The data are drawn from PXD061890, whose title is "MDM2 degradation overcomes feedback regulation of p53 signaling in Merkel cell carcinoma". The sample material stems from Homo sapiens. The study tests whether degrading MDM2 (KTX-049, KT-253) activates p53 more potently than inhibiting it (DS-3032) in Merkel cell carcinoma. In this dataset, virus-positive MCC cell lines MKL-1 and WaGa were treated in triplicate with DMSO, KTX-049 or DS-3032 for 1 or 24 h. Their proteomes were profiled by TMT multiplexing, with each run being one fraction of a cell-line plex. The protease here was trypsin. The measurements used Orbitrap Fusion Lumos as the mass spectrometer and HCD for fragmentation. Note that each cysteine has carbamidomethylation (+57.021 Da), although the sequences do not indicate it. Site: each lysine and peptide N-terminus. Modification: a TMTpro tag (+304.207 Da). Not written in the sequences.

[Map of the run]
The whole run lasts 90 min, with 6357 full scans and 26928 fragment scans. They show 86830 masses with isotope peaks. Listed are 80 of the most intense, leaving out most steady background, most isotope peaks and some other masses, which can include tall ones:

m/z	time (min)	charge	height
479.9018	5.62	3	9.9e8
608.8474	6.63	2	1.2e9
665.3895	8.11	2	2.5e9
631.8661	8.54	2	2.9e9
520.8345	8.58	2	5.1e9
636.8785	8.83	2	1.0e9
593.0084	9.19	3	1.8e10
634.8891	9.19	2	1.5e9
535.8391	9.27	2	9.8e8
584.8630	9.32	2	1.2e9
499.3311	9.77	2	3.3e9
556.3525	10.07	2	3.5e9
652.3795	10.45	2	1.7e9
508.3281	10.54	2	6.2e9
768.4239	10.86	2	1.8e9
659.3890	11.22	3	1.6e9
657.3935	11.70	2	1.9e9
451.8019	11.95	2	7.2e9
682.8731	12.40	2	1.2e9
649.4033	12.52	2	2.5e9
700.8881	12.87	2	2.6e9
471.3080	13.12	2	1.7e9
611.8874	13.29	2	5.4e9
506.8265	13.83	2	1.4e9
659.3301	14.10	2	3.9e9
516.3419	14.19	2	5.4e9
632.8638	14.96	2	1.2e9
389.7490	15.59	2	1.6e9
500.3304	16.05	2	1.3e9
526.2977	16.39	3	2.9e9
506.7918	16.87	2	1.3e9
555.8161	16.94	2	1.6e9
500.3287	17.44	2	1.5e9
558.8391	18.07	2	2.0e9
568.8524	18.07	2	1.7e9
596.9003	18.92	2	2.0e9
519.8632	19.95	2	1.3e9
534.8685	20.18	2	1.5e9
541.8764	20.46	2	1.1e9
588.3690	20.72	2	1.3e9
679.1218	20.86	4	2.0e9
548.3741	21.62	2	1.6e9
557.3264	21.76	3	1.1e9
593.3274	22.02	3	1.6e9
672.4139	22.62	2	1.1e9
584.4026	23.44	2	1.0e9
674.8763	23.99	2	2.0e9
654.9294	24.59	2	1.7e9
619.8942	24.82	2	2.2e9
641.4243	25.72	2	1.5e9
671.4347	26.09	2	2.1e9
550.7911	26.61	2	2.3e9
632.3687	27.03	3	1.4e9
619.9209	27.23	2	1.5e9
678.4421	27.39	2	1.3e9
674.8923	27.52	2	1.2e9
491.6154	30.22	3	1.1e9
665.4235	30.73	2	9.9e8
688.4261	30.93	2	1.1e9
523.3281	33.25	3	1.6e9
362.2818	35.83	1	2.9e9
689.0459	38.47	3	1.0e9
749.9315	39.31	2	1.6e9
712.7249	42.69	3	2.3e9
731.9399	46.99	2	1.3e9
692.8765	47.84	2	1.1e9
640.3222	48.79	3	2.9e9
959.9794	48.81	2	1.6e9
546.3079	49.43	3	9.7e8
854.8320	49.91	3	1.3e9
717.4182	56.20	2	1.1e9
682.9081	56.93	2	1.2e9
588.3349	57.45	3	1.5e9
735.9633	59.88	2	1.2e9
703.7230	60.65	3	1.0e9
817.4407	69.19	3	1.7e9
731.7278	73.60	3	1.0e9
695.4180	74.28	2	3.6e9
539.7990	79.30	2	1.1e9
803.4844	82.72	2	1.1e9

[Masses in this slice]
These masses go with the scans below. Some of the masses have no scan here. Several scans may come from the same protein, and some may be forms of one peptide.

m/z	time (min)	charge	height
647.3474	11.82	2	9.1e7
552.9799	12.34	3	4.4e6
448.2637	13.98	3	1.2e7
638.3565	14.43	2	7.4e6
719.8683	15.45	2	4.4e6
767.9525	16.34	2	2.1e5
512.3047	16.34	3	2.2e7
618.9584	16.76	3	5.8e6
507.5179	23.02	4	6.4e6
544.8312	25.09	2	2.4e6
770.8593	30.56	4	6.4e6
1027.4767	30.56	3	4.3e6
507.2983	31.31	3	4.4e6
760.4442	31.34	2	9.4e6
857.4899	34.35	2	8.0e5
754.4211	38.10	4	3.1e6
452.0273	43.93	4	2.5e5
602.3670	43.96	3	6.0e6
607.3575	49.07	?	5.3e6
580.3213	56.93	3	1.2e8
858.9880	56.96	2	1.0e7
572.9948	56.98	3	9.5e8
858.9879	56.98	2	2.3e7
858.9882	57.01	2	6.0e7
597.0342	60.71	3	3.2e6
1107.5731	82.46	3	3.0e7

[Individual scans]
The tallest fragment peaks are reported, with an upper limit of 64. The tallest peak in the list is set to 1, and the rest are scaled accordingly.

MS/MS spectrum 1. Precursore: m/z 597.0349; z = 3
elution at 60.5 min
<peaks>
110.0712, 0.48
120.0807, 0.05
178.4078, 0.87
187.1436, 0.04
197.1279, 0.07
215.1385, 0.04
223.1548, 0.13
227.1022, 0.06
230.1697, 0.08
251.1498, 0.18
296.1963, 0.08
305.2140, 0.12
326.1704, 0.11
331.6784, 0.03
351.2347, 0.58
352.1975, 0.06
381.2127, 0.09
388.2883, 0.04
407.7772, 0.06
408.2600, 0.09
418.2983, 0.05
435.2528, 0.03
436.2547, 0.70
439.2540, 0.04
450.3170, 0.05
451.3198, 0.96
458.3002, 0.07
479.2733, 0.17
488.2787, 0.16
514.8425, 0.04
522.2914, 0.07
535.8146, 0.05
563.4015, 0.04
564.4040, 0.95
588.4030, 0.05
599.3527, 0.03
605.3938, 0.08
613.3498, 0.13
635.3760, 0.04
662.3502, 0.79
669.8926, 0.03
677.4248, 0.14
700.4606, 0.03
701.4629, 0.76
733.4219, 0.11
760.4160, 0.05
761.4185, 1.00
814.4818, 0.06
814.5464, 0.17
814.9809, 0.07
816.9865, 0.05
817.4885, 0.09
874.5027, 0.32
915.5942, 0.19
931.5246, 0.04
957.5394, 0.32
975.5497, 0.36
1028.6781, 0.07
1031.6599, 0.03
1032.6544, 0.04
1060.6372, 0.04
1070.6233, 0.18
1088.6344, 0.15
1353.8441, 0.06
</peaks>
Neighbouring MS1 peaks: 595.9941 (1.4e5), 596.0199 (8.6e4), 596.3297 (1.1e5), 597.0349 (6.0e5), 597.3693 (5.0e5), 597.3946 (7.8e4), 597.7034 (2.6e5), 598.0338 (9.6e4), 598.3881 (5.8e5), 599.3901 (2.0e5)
Ion assignments:
| m/z | ion |
|---|---|
| 761.4185 | b4 |
| 451.3198 | y1 |
| 564.4040 | y2 |
| 662.3502 | b3 |
| 701.4629 | y3 |
| 436.2547 | b1 |
| 351.2347 | y3++ |
| 110.0712 | immonium H |
| 975.5497 | b6 |
| 874.5027 | b5 |
| 957.5394 | b6-H2O |
| 915.5942 | y5 |
| 251.1498 | internal IH |
| 1070.6233 | b7-H2O |
| 814.5464 | y4 |
| 1088.6344 | b7 |
| 677.4248 | y9++ |
| 223.1548 | internal IH-CO |
| 613.3498 | b8++ |
| 305.2140 | whole tag |
| 326.1704 | internal PEV |
| 733.4219 | a4 |
| 408.2600 | a1 |
| 1028.6781 | y6 |
| 197.1279 | internal IT-H2O |
| 458.3002 | y5++ |
| 352.1975 | internal TIH |
| 407.7772 | y4++ |
| 227.1022 | internal PE |
| 1353.8441 | y9 |
| 187.1436 | internal IT-CO |
| 439.2540 | internal PEVI |
| 215.1385 | internal IT |
| 514.8425 | y6++ |
| 1060.6372 | a7 |
| 669.8926 | b9++ |
Candidate: MPEVITIHLK 99%

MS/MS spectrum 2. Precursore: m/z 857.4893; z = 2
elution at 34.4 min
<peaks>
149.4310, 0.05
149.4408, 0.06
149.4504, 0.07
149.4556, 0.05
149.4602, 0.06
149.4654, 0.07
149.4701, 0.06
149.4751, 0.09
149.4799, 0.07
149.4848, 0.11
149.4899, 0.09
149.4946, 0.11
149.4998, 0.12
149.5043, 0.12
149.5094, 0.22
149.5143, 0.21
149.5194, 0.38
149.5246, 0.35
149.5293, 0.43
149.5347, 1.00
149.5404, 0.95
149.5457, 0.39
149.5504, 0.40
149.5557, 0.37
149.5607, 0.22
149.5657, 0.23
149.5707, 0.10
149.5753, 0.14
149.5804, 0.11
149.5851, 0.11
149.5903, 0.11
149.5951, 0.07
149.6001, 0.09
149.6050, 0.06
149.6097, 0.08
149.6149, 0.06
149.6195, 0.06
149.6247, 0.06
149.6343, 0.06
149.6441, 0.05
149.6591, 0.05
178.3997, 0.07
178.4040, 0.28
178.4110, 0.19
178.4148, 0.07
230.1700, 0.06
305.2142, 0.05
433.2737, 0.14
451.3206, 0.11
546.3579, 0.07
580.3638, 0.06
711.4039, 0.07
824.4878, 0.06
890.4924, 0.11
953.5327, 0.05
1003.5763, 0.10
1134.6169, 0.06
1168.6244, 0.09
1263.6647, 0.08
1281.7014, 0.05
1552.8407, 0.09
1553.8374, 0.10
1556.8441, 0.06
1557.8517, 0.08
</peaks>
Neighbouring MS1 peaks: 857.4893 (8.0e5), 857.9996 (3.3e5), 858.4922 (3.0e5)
Ion assignments:
| m/z | ion |
|---|---|
| 433.2737 | b1 |
| 451.3206 | y1 |
| 890.4924 | b5 |
| 1003.5763 | b6 |
| 1168.6244 | y7 |
| 1263.6647 | b8 |
| 711.4039 | y3 |
| 546.3579 | b2 |
| 824.4878 | y4 |
| 580.3638 | y2 |
| 1134.6169 | b7 |
| 305.2142 | whole tag |
| 953.5327 | y5 |
| 1281.7014 | y8 |
Candidate: QLSQELMEK 90%

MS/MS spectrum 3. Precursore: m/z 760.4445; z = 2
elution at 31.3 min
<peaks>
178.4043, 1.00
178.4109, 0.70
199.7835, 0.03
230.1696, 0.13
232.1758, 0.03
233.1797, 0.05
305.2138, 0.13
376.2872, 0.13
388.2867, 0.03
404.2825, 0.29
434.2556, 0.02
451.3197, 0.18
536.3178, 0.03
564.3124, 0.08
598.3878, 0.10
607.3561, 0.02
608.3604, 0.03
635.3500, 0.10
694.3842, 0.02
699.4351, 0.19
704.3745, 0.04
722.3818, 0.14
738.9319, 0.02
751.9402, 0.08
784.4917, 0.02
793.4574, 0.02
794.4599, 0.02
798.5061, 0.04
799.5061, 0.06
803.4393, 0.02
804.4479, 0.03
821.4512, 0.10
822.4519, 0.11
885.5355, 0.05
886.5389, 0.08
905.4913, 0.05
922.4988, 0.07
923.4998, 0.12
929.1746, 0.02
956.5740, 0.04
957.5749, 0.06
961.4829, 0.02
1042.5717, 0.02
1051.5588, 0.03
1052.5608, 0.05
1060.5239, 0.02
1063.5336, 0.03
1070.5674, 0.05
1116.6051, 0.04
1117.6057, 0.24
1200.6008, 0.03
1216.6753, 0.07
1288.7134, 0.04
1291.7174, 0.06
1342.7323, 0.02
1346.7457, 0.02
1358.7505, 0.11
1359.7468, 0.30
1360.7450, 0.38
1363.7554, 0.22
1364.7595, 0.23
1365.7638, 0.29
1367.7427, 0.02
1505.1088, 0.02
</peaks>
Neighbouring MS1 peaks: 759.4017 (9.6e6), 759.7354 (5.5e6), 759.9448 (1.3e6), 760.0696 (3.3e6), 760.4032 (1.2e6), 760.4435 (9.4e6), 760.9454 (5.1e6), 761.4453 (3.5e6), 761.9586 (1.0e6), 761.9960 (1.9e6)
Ion assignments:
| m/z | ion |
|---|---|
| 404.2825 | b1 |
| 699.4351 | y3 |
| 451.3197 | y1 |
| 722.3818 | b4 |
| 305.2138 | whole tag |
| 376.2872 | a1 |
| 635.3500 | b3 |
| 821.4512 | b5 |
| 598.3878 | y2 |
| 564.3124 | b2 |
| 922.4988 | b6 |
| 885.5355 | y5 |
| 956.5740 | y6 |
| 1116.6051 | y7 |
| 704.3745 | b4-H2O |
| 798.5061 | y4 |
| 536.3178 | a2 |
| 1051.5588 | b7-H2O |
| 694.3842 | a4 |
| 607.3561 | a3 |
| 803.4393 | b5-H2O |
| 793.4574 | a5 |
Candidate: VCASVTFK 99%

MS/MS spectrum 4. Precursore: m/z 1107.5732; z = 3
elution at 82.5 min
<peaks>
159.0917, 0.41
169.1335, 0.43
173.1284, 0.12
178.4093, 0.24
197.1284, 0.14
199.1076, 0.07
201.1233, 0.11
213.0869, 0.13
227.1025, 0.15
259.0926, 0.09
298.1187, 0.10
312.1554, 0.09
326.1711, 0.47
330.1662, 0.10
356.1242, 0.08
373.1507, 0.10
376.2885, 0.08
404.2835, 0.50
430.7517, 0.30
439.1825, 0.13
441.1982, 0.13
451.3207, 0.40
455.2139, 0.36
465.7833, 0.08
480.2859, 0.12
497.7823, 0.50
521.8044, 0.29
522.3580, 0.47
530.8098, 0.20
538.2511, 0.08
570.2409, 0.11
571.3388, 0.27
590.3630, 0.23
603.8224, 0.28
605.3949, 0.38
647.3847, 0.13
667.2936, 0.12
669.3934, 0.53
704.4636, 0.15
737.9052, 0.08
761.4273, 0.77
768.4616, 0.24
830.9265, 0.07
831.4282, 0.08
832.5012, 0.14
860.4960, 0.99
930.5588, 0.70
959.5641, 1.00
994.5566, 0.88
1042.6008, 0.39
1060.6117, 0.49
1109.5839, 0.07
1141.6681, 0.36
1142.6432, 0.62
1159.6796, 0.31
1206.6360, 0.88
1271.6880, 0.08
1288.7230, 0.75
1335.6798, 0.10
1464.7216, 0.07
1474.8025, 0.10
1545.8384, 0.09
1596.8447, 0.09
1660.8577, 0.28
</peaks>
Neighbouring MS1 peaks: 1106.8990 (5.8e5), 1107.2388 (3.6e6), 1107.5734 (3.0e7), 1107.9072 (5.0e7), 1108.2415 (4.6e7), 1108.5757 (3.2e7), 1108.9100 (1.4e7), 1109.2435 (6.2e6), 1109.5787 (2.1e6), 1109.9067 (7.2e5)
Ion assignments:
| m/z | ion |
|---|---|
| 959.5641 | b6 |
| 860.4960 | b5 |
| 1206.6360 | y8 |
| 994.5566 | y6 |
| 761.4273 | b4 |
| 1288.7230 | b9 |
| 930.5588 | y6-CH4SO |
| 1142.6432 | y8-CH4SO |
| 669.3934 | y3 |
| 404.2835 | b1 |
| 497.7823 | y6++ |
| 1060.6117 | b7 |
| 326.1711 | internal PVE |
| 522.3580 | y2 |
| 169.1335 | internal PV-CO |
| 159.0917 | immonium W |
| 451.3207 | y1 |
| 1042.6008 | b7-H2O |
| 605.3949 | y3-CH4SO |
| 1141.6681 | b8-H2O |
| 455.2139 | internal PVEE |
| 1159.6796 | b8 |
| 1660.8577 | b12 |
| 603.8224 | y8++ |
| 768.4616 | y4 |
| 590.3630 | b2 |
| 227.1025 | internal EP |
| 704.4636 | y4-CH4SO |
| 832.5012 | a5 |
| 197.1284 | internal PV |
| 441.1982 | internal DPVE |
| 439.1825 | internal EPDP |
| 647.3847 | b3 |
| 213.0869 | internal DP |
| 667.2936 | internal PVEEPD |
| 173.1284 | internal VT-CO |
| 201.1233 | internal VT |
| 373.1507 | internal WAD |
| 1335.6798 | y9 |
| 1474.8025 | b10 |
| 330.1662 | internal TVE |
| 1545.8384 | b11 |
| 1596.8447 | y12-CH4SO |
| 312.1554 | internal DPV |
| 259.0926 | internal EE |
| 538.2511 | internal PDPEV |
| 1271.6880 | b9-NH3 |
| 831.4282 | y12++ isotope |
| 376.2885 | a1 |
| 465.7833 | y6-CH4SO++ |
| 1109.5839 | y7 |
| 1464.7216 | y10 |
| 199.1076 | internal EP-CO |
| 830.9265 | y12++ |
Candidate: VWGNVVTVEWADPVEEPDPEVM[Oxidation]AK 99%

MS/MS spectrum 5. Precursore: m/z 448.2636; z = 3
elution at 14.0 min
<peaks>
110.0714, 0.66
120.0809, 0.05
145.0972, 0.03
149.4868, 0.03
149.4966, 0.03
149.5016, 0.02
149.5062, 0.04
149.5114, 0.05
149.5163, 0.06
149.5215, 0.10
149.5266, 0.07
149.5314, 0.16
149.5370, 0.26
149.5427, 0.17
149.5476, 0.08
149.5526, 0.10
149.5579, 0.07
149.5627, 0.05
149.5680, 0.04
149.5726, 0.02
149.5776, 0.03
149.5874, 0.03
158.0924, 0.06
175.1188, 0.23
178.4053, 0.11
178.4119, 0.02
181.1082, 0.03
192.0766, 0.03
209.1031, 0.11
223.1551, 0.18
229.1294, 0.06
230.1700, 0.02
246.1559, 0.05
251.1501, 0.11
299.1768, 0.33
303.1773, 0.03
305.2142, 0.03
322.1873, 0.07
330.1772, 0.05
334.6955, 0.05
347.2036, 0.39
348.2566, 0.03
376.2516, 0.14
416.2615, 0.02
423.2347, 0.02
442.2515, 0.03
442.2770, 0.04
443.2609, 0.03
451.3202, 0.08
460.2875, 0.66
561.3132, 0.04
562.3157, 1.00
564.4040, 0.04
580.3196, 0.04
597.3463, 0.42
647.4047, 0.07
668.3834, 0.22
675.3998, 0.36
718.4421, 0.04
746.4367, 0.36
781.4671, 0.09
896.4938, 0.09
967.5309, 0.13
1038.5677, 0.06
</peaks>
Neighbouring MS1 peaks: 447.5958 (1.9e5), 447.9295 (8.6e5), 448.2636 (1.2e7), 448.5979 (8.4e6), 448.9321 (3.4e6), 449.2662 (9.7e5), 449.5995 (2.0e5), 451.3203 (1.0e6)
Ion assignments:
| m/z | ion |
|---|---|
| 562.3157 | b3 |
| 460.2875 | y4 |
| 110.0714 | immonium H |
| 597.3463 | y5 |
| 347.2036 | y3 |
| 675.3998 | b4 |
| 746.4367 | b5 |
| 299.1768 | y5++ |
| 175.1188 | y1 |
| 668.3834 | y6 |
| 223.1551 | internal HI-CO |
| 376.2516 | b1 |
| 967.5309 | y9 |
| 251.1501 | internal HI |
| 209.1031 | internal AH |
| 781.4671 | y7 |
| 896.4938 | y8 |
| 322.1873 | internal LAH |
| 647.4047 | a4 |
| 229.1294 | y2-NH3 |
| 158.0924 | y1-NH3 |
| 246.1559 | y2 |
| 330.1772 | y3-NH3 |
| 334.6955 | y6++ |
| 718.4421 | a5 |
| 580.3196 | y5-NH3 |
| 442.2770 | y4-H2O |
| 443.2609 | y4-NH3 |
| 305.2142 | whole tag |
| 181.1082 | internal AH-CO |
| 442.2515 | b6++ |
| 348.2566 | a1 |
| 423.2347 | internal AHIT |
Candidate: AADLAHITAR 99%

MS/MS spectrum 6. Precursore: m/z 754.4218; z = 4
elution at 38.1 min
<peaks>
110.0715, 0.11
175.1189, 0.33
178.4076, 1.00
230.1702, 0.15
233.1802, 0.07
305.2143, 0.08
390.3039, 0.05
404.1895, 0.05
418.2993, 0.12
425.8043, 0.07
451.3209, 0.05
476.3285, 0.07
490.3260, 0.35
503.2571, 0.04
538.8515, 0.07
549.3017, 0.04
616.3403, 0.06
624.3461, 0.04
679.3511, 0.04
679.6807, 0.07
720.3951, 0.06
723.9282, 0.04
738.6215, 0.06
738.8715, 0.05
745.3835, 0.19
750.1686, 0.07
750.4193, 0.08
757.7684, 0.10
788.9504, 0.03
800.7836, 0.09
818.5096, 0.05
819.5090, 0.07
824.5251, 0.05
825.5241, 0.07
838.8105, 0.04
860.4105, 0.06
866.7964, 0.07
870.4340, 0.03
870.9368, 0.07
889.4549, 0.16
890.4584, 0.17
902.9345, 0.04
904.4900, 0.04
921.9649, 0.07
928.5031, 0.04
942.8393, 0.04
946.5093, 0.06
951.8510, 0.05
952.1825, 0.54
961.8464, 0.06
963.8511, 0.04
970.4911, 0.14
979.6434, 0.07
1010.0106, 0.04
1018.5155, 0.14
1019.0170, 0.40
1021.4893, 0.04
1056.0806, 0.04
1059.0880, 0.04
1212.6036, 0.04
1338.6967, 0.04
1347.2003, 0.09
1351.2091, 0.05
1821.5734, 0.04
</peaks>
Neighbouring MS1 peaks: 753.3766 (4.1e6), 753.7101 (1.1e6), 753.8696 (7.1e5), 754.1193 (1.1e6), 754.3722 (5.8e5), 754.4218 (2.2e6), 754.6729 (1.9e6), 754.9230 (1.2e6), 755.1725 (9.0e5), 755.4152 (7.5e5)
Ion assignments:
| m/z | ion |
|---|---|
| 490.3260 | b3++ |
| 175.1189 | y1 |
| 745.3835 | y6 |
| 1018.5155 | y15++ |
| 418.2993 | b1 |
| 305.2143 | whole tag |
| 750.4193 | parent-NH3++++ isotope |
| 979.6434 | b3 |
| 750.1686 | parent-NH3++++ |
| 425.8043 | b2++ |
| 679.6807 | y15+++ isotope |
| 538.8515 | b4++ |
| 616.3403 | y5 |
| 860.4105 | y7 |
| 720.3951 | y9++ |
| 404.1895 | y3 |
| 390.3039 | a1 |
| 503.2571 | y4 |
| 1010.0106 | y15-NH3++ |
| 679.3511 | y15+++ |
| 723.9282 | b8++ |
Candidate: IKEPPGSEEFKDEIVNDR 99%

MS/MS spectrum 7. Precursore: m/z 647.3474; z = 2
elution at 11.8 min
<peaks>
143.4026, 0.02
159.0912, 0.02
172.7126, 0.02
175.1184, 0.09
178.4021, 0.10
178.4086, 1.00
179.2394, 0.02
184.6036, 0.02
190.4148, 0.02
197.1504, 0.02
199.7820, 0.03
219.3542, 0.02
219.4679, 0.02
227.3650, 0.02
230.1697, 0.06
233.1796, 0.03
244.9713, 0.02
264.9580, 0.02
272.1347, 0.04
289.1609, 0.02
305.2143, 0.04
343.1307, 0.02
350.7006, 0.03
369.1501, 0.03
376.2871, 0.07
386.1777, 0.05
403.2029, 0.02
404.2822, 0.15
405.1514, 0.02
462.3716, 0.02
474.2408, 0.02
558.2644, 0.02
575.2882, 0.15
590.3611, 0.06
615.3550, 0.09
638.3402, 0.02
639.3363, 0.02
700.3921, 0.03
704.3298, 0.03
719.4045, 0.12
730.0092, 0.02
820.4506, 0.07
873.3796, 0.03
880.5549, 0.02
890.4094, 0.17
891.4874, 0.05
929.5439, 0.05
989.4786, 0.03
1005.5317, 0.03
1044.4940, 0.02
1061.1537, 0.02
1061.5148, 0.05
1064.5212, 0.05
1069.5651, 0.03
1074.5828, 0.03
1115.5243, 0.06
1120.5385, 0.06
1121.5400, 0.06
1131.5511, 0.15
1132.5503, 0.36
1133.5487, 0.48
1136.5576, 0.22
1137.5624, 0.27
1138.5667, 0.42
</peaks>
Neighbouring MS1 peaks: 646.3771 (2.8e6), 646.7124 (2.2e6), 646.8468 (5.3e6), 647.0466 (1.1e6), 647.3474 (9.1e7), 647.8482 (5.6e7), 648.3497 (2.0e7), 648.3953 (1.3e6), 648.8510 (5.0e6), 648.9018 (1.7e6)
Ion assignments:
| m/z | ion |
|---|---|
| 890.4094 | y7 |
| 575.2882 | y5 |
| 404.2822 | b1 |
| 719.4045 | b3 |
| 175.1184 | y1 |
| 820.4506 | b4 |
| 376.2871 | a1 |
| 590.3611 | b2 |
| 891.4874 | b5 |
| 386.1777 | y3-NH3 |
| 272.1347 | y2-NH3 |
| 305.2143 | whole tag |
| 704.3298 | y6 |
| 1005.5317 | b6 |
| 873.3796 | y7-NH3 |
| 558.2644 | y5-NH3 |
| 289.1609 | y2 |
| 638.3402 | parent-H2O++ |
| 474.2408 | y4 |
| 403.2029 | y3 |
| 159.0912 | immonium W |
Candidate: VWETANNR 99%

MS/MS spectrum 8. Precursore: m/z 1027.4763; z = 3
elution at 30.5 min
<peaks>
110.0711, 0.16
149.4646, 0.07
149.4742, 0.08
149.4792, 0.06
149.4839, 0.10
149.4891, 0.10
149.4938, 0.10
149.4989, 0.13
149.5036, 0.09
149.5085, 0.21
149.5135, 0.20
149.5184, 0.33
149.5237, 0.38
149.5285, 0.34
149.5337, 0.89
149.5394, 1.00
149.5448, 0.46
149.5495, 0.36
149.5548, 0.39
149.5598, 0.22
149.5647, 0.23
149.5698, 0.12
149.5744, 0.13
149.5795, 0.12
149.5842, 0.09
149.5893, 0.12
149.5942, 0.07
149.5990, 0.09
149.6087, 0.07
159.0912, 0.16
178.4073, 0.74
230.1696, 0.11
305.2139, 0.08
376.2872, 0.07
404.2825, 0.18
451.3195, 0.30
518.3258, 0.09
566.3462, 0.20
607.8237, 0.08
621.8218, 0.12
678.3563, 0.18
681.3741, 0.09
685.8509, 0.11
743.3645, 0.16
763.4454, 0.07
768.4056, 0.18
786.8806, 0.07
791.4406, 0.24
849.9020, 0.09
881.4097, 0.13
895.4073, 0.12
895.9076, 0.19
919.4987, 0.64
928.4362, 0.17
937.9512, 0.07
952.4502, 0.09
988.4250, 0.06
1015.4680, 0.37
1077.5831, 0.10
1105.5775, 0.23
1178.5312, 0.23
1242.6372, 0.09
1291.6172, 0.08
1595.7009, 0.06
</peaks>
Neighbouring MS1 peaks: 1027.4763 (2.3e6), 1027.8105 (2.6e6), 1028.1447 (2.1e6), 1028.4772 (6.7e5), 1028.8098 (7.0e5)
Ion assignments:
| m/z | ion |
|---|---|
| 919.4987 | b5 |
| 1015.4680 | y6 |
| 451.3195 | y1 |
| 791.4406 | b4 |
| 1178.5312 | y7 |
| 1105.5775 | b6 |
| 566.3462 | y2 |
| 895.9076 | b12++ isotope |
| 404.2825 | b1 |
| 768.4056 | y4 |
| 678.3563 | b3 |
| 928.4362 | y5 |
| 743.3645 | b9++ |
| 110.0711 | immonium H |
| 159.0912 | immonium W |
| 621.8218 | b7++ |
| 895.4073 | b12++ |
| 685.8509 | b8++ |
| 1077.5831 | a6 |
| 1242.6372 | b7 |
| 518.3258 | b2 |
| 681.3741 | y3 |
| 1291.6172 | y8 |
| 305.2139 | whole tag |
| 763.4454 | a4 |
| 376.2872 | a1 |
| 786.8806 | b10++ |
| 988.4250 | y14++ |
| 1595.7009 | y11 |
Candidate: VNCIQWHQDSGCLYSCSDDK 99%

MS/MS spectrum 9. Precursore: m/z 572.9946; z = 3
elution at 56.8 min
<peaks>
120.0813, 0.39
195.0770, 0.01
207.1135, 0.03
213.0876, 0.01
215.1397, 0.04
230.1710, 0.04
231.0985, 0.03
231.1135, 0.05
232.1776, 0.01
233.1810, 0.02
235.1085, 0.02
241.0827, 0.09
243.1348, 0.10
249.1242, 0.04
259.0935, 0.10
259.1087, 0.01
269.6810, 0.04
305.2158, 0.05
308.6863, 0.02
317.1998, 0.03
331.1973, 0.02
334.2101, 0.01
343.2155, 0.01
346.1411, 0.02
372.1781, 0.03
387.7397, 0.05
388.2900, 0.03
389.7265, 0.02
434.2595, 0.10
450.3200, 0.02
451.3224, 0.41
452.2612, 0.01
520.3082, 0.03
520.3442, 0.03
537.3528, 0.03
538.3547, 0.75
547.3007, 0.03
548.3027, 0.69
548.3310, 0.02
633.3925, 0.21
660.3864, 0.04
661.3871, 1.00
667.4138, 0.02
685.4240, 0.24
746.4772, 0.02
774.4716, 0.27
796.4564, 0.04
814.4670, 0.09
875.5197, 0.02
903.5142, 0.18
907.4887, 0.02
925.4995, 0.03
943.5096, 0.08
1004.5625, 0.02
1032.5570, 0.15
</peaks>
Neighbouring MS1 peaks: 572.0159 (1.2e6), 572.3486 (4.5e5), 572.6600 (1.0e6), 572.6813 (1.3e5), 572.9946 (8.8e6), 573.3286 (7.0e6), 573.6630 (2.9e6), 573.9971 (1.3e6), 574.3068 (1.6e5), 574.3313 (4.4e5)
Ion assignments:
| m/z | ion |
|---|---|
| 661.3871 | b3 |
| 538.3547 | y2 |
| 548.3027 | b2 |
| 451.3224 | y1 |
| 120.0813 | immonium F |
| 774.4716 | b4 |
| 685.4240 | y3 |
| 633.3925 | a3 |
| 903.5142 | b5 |
| 1032.5570 | b6 |
| 243.1348 | internal LE |
| 259.0935 | internal EE |
| 434.2595 | b1 |
| 814.4670 | y4 |
| 241.0827 | internal EE-H2O |
| 943.5096 | y5 |
| 305.2158 | whole tag |
| 215.1397 | internal LE-CO |
| 269.6810 | y2++ |
| 796.4564 | y4-H2O |
| 231.0985 | internal EE-CO |
| 207.1135 | internal FS-CO |
| 925.4995 | y5-H2O |
| 520.3082 | a2 |
| 372.1781 | internal LEE |
| 520.3442 | y2-H2O |
| 746.4772 | a4 |
| 667.4138 | y3-H2O |
| 1004.5625 | a6 |
| 235.1085 | internal FS |
| 875.5197 | a5 |
| 343.2155 | y3++ |
| 334.2101 | y3-H2O++ |
Candidate: ENILEEFSK 99%

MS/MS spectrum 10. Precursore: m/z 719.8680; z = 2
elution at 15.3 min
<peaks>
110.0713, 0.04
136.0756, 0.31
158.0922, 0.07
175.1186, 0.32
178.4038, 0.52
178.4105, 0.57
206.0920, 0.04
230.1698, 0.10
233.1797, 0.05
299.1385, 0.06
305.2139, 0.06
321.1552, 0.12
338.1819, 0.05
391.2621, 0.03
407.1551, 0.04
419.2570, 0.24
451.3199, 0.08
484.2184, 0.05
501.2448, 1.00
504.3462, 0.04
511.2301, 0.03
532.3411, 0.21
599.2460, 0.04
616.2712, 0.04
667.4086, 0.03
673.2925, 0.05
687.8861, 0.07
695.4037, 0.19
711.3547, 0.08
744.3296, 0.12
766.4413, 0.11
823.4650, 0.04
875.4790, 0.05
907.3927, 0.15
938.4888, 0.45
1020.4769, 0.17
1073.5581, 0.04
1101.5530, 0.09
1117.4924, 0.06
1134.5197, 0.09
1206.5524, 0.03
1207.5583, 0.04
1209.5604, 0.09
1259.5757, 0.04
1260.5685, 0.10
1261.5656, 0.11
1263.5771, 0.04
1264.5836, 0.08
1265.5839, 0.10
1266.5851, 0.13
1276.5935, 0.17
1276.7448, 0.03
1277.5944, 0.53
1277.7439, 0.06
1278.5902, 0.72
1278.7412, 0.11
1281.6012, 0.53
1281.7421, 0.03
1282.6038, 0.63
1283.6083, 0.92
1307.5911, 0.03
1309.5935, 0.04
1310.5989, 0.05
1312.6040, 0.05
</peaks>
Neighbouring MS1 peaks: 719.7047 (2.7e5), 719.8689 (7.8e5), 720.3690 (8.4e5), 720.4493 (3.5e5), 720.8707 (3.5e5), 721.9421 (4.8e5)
Ion assignments:
| m/z | ion |
|---|---|
| 501.2448 | y3 |
| 938.4888 | b6 |
| 175.1186 | y1 |
| 136.0756 | immonium Y |
| 419.2570 | b1 |
| 532.3411 | b2 |
| 695.4037 | b3 |
| 1020.4769 | y8 |
| 907.3927 | y7 |
| 744.3296 | y6 |
| 321.1552 | y2-NH3 |
| 766.4413 | b4 |
| 1101.5530 | b7 |
| 711.3547 | parent-NH3++ |
| 158.0922 | y1-NH3 |
| 305.2139 | whole tag |
| 673.2925 | y5 |
| 338.1819 | y2 |
| 484.2184 | y3-NH3 |
| 1073.5581 | a7 |
| 599.2460 | y4-NH3 |
| 504.3462 | a2 |
| 407.1551 | internal YAGD |
| 616.2712 | y4 |
| 823.4650 | b5 |
| 667.4086 | a3 |
| 391.2621 | a1 |
Candidate: NLYAGDYYR 99%

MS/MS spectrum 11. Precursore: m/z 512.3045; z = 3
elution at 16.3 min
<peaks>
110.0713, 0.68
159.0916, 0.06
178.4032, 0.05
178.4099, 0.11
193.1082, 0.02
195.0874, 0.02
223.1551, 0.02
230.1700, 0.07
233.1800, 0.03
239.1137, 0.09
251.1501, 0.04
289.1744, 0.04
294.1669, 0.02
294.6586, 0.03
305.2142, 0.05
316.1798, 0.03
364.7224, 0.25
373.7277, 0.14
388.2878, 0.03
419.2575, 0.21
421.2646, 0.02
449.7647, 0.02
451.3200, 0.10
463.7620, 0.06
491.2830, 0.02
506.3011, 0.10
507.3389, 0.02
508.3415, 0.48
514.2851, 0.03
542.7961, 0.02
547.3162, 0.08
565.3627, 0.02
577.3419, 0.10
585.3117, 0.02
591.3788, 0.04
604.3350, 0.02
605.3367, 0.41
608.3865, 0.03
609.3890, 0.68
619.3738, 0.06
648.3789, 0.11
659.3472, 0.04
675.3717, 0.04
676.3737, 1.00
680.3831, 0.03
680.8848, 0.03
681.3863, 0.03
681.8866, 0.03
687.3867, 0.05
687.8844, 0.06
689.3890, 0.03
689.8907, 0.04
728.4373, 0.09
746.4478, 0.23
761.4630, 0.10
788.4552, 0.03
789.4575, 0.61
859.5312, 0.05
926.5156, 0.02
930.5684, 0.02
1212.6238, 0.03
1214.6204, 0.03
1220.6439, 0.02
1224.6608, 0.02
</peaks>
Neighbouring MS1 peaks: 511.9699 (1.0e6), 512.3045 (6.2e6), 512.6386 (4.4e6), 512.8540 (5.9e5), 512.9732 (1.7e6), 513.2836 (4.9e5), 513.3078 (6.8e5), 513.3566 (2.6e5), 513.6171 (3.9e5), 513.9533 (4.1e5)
Ion assignments:
| m/z | ion |
|---|---|
| 676.3737 | b3 |
| 609.3890 | y3 |
| 110.0713 | immonium H |
| 789.4575 | b4 |
| 508.3415 | y2 |
| 605.3367 | b2 |
| 364.7224 | y4-H2O++ |
| 746.4478 | y4 |
| 419.2575 | b1 |
| 373.7277 | y4++ |
| 648.3789 | a3 |
| 506.3011 | parent-H2O+++ |
| 451.3200 | y1 |
| 761.4630 | a4 |
| 577.3419 | a2 |
| 728.4373 | y4-H2O |
| 239.1137 | internal HT |
| 463.7620 | b5++ |
| 159.0916 | immonium W |
| 859.5312 | y5 |
| 305.2142 | whole tag |
| 591.3788 | y3-H2O |
| 251.1501 | internal IH |
| 659.3472 | b3-NH3 |
| 514.2851 | b6++ |
| 926.5156 | b5 |
| 542.7961 | b7++ |
| 223.1551 | internal IH-CO |
| 421.2646 | y5-H2O++ |
| 930.5684 | y6 |
Candidate: NWAIHTGK 99%

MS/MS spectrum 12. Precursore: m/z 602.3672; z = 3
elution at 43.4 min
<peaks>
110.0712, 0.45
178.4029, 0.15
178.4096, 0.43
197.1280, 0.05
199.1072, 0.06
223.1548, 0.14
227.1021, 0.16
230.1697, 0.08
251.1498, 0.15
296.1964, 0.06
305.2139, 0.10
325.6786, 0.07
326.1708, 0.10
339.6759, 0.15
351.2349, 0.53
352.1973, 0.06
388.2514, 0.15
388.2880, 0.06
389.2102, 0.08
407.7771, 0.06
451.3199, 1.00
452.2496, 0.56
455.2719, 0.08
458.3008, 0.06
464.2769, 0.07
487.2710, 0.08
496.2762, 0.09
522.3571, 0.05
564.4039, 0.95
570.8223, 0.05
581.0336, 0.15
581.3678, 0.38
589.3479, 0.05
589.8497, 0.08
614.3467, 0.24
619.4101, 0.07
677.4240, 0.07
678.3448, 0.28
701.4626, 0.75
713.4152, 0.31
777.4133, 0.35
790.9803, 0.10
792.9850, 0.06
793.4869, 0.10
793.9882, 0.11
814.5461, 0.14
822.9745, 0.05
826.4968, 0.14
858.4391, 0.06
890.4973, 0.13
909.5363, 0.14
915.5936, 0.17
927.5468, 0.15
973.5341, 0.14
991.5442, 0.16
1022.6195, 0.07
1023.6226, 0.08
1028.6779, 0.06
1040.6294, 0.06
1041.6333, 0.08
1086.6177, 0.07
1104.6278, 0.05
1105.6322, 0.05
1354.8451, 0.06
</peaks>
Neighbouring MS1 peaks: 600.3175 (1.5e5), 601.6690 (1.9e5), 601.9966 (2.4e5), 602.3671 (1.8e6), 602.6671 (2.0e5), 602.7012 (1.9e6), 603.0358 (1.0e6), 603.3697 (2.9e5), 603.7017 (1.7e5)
Compared with scan 1, the neutral mass is about 16.00 Da heavier. Shared peaks include scan 1's y3, y3++, y4, y4++, y5, y5++, y6 and y9++. Shifted by that mass: scan 1's b1 to 452.2496, b3 to 678.3448, b4 to 777.4133, b5 to 890.4973, b6 to 991.5442.
Ion assignments:
| m/z | ion |
|---|---|
| 451.3199 | y1 |
| 564.4039 | y2 |
| 701.4626 | y3 |
| 452.2496 | b1 |
| 351.2349 | y3++ |
| 110.0712 | immonium H |
| 777.4133 | b4 |
| 713.4152 | b4-CH4SO |
| 678.3448 | b3 |
| 614.3467 | b3-CH4SO |
| 915.5936 | y5 |
| 227.1021 | internal PE |
| 991.5442 | b6 |
| 251.1498 | internal IH |
| 927.5468 | b6-CH4SO |
| 581.0336 | parent-CH4SO+++ |
| 826.4968 | b5-CH4SO |
| 973.5341 | b6-H2O |
| 814.5461 | y4 |
| 223.1548 | internal IH-CO |
| 890.4973 | b5 |
| 326.1708 | internal PEV |
| 305.2139 | whole tag |
| 1041.6333 | b7-CH4SO isotope |
| 1086.6177 | b7-H2O |
| 677.4240 | y9++ |
| 1040.6294 | b7-CH4SO |
| 458.3008 | y5++ |
| 352.1973 | internal TIH |
| 407.7771 | y4++ |
| 1028.6779 | y6 |
| 199.1072 | internal PE-CO |
| 1105.6322 | b7 isotope |
| 1104.6278 | b7 |
Candidate: M[Oxidation]PEVITIHLK 99%

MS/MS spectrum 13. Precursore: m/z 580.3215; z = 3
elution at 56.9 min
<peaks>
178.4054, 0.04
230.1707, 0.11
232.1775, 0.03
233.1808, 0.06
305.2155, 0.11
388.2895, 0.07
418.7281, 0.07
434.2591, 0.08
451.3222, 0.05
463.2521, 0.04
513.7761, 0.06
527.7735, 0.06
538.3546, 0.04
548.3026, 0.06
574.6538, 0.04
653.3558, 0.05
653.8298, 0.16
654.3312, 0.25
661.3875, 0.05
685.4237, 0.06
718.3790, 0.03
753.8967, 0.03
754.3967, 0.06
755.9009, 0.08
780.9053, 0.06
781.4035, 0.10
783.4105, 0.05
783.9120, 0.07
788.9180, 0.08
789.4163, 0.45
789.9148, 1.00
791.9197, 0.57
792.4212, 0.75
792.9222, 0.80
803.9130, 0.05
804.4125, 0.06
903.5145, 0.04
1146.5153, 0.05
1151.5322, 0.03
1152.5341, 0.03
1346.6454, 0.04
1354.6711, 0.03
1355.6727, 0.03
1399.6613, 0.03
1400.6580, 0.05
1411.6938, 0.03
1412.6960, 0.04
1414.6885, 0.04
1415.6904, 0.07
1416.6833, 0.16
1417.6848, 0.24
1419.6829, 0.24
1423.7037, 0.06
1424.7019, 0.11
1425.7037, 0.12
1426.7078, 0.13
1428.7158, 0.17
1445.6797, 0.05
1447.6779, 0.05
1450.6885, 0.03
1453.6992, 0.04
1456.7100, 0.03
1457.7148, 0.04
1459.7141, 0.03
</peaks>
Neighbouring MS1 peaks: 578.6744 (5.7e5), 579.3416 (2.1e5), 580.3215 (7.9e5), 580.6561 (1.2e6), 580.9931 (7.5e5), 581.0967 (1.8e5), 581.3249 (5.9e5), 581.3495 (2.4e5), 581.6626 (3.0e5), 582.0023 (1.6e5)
Ion assignments:
| m/z | ion |
|---|---|
| 305.2155 | whole tag |
| 434.2591 | b1 |
| 418.7281 | y4++ |
| 548.3026 | b2 |
| 685.4237 | y3 |
| 661.3875 | b3 |
| 451.3222 | y1 |
| 653.3558 | y8++ |
| 538.3546 | y2 |
| 903.5145 | b5 |
| 574.6538 | parent-NH3+++ |
Candidate: ENILEEFSK with a sodium ion in place of a proton (+21.982 Da) (unlocalised) 40%

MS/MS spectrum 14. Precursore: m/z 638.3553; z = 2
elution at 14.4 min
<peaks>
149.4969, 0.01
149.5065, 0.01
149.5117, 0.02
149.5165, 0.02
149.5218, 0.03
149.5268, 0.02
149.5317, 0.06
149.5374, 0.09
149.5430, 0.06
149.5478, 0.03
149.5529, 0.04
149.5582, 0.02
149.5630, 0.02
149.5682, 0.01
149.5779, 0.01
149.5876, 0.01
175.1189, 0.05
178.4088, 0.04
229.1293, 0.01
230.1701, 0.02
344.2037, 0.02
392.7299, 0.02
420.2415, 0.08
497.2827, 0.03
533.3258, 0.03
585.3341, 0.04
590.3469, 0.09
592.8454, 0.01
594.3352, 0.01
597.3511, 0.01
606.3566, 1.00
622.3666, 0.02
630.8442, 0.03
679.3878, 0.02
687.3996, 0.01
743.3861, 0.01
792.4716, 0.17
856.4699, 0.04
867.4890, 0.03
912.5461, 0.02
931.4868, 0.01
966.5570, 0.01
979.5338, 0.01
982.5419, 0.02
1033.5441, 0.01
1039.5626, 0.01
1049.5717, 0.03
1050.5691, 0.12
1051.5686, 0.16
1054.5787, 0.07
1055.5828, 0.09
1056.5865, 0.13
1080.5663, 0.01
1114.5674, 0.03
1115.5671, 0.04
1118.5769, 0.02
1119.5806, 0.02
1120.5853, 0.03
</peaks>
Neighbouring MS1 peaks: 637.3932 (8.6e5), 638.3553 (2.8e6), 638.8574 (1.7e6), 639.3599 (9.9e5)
Ion assignments:
| m/z | ion |
|---|---|
| 606.3566 | parent-CH4SO++ |
| 792.4716 | y8-CH4SO |
| 590.3469 | b3 |
| 420.2415 | b1 |
| 175.1189 | y1 |
| 856.4699 | y8 |
| 867.4890 | b6-CH4SO |
| 533.3258 | b2 |
| 679.3878 | y7-CH4SO |
| 622.3666 | y6-CH4SO |
| 966.5570 | b7-CH4SO |
| 687.3996 | b4 |
| 931.4868 | b6 |
| 743.3861 | y7 |
| 229.1293 | y2-NH3 |
Candidate: DLGPPM[Oxidation]VAR 90%

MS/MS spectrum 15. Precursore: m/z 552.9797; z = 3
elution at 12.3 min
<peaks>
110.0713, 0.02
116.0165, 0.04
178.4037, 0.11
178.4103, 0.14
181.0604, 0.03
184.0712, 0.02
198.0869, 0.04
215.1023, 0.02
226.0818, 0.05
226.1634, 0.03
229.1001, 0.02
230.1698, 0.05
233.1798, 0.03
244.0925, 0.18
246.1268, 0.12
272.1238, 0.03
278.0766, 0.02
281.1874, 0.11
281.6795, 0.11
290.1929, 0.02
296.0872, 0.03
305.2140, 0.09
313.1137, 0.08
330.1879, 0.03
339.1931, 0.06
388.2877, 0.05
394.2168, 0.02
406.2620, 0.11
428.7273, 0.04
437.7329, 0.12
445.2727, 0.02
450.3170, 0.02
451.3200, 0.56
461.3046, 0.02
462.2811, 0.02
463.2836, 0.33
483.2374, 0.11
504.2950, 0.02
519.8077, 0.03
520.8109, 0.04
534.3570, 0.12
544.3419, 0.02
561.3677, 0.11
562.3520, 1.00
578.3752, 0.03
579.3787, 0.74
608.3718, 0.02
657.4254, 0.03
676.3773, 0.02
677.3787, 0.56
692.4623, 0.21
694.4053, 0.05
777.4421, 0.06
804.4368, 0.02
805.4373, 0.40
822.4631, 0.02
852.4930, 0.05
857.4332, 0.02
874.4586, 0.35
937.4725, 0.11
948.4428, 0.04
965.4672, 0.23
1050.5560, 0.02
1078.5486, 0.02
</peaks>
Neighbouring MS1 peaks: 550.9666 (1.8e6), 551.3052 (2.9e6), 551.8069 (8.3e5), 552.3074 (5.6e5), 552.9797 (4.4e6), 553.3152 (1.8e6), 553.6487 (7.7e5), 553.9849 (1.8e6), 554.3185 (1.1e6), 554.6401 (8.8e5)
Ion assignments:
| m/z | ion |
|---|---|
| 562.3520 | b3 |
| 579.3787 | y2 |
| 677.3787 | b4 |
| 451.3200 | y1 |
| 805.4373 | b5 |
| 463.2836 | b2 |
| 965.4672 | b6 |
| 692.4623 | y3 |
| 244.0925 | internal DQ |
| 534.3570 | a3 |
| 406.2620 | b1 |
| 281.6795 | y2-NH3++ |
| 561.3677 | y2-H2O |
| 937.4725 | a6 |
| 305.2140 | whole tag |
| 777.4421 | a5 |
| 852.4930 | y4 |
| 948.4428 | b6-NH3 |
| 272.1238 | internal GVD |
| 226.1634 | y1++ |
| 290.1929 | y2++ |
| 445.2727 | b2-H2O |
| 1050.5560 | a7 |
| 1078.5486 | b7 |
| 215.1023 | internal VD |
| 544.3419 | b3-H2O |
Candidate: TGVDQCIQK 99%

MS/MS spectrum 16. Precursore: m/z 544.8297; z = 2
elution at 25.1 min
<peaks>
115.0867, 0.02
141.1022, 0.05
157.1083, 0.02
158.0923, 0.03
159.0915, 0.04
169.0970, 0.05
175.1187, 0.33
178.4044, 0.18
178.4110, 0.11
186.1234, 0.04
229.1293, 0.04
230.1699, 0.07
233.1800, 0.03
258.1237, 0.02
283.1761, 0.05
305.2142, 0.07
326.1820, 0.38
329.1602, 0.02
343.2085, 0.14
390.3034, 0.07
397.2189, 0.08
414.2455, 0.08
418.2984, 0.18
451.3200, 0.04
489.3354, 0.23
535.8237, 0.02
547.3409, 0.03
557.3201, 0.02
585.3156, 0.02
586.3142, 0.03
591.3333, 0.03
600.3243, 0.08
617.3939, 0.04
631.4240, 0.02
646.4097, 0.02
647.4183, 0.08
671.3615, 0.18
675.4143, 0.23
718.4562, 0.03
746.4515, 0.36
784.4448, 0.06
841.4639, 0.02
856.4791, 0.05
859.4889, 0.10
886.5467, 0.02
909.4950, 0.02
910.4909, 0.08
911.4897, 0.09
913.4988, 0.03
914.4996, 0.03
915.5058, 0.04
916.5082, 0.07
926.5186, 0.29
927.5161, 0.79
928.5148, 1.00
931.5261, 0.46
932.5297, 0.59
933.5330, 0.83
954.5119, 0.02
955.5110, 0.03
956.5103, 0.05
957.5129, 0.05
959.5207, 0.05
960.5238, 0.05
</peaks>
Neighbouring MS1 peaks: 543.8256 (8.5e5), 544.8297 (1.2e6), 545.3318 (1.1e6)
Ion assignments:
| m/z | ion |
|---|---|
| 326.1820 | y3-NH3 |
| 746.4515 | b4 |
| 175.1187 | y1 |
| 675.4143 | b3 |
| 489.3354 | b2 |
| 671.3615 | y6 |
| 418.2984 | b1 |
| 343.2085 | y3 |
| 397.2189 | y4-NH3 |
| 600.3243 | y5 |
| 647.4183 | a3 |
| 414.2455 | y4 |
| 390.3034 | a1 |
| 305.2142 | whole tag |
| 229.1293 | y2-NH3 |
| 159.0915 | immonium W |
| 718.4562 | a4 |
| 158.0923 | y1-NH3 |
| 535.8237 | parent-H2O++ |
| 329.1602 | internal AWA |
| 157.1083 | y1-H2O |
Candidate: LAWAPAR 99%

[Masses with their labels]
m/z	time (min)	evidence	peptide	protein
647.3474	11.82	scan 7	VWETANNR	WDR43
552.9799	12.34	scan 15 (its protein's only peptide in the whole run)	TGVDQCIQK	MED28 (rests on one peptide)
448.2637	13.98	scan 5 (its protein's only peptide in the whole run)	AADLAHITAR	CDT1 (rests on one peptide)
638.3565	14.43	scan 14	DLGPPM[Oxidation]VAR	DDR1
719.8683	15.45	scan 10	NLYAGDYYR	DDR1
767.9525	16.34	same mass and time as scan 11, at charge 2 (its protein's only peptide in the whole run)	NWAIHTGK	IRF2 (rests on one peptide)
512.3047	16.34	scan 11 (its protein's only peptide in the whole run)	NWAIHTGK	IRF2 (rests on one peptide)
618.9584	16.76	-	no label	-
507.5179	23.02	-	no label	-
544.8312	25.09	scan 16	LAWAPAR	WDR43
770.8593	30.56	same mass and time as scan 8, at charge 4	VNCIQWHQDSGCLYSCSDDK	WDR43
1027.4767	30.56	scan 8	VNCIQWHQDSGCLYSCSDDK	WDR43
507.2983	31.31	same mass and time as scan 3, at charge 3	VCASVTFK	CSE1L
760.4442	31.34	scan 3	VCASVTFK	CSE1L
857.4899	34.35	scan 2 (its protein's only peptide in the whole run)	QLSQELMEK	CEP63 (rests on one peptide)
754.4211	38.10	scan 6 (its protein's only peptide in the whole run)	IKEPPGSEEFKDEIVNDR	SMG6 (rests on one peptide)
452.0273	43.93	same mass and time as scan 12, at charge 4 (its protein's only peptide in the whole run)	M[Oxidation]PEVITIHLK	USP1 (rests on one peptide)
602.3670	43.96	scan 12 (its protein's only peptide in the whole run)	M[Oxidation]PEVITIHLK	USP1 (rests on one peptide)
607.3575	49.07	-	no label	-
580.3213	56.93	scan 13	ENILEEFSK + a sodium ion in place of a proton (+21.982 Da) (site open) (only a guess)	HNRNPR, if the peptide is right
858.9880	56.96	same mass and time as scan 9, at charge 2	ENILEEFSK	HNRNPR
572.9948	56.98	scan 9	ENILEEFSK	HNRNPR
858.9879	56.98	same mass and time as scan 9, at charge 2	ENILEEFSK	HNRNPR
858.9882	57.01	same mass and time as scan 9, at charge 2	ENILEEFSK	HNRNPR
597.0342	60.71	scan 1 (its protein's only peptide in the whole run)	MPEVITIHLK	USP1 (rests on one peptide)
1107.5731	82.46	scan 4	VWGNVVTVEWADPVEEPDPEVM[Oxidation]AK	HNRNPR

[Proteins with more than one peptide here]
- Scans 4 and 9: 2 peptides of Heterogeneous nuclear ribonucleoprotein R (HNRNPR, O43390). These scans cover residues 260-268 and 316-339 of its 633 residues. Scan 13 may belong here too.
- Scans 7, 8 and 16: 3 peptides of WD repeat-containing protein 43 (WDR43, Q15061). These scans cover residues 40-47, 65-71 and 129-148 of its 677 residues.
- Scans 10 and 14: 2 peptides of Epithelial discoidin domain-containing receptor 1 (DDR1, Q08345). These scans cover residues 154-162 and 790-798 of its 913 residues.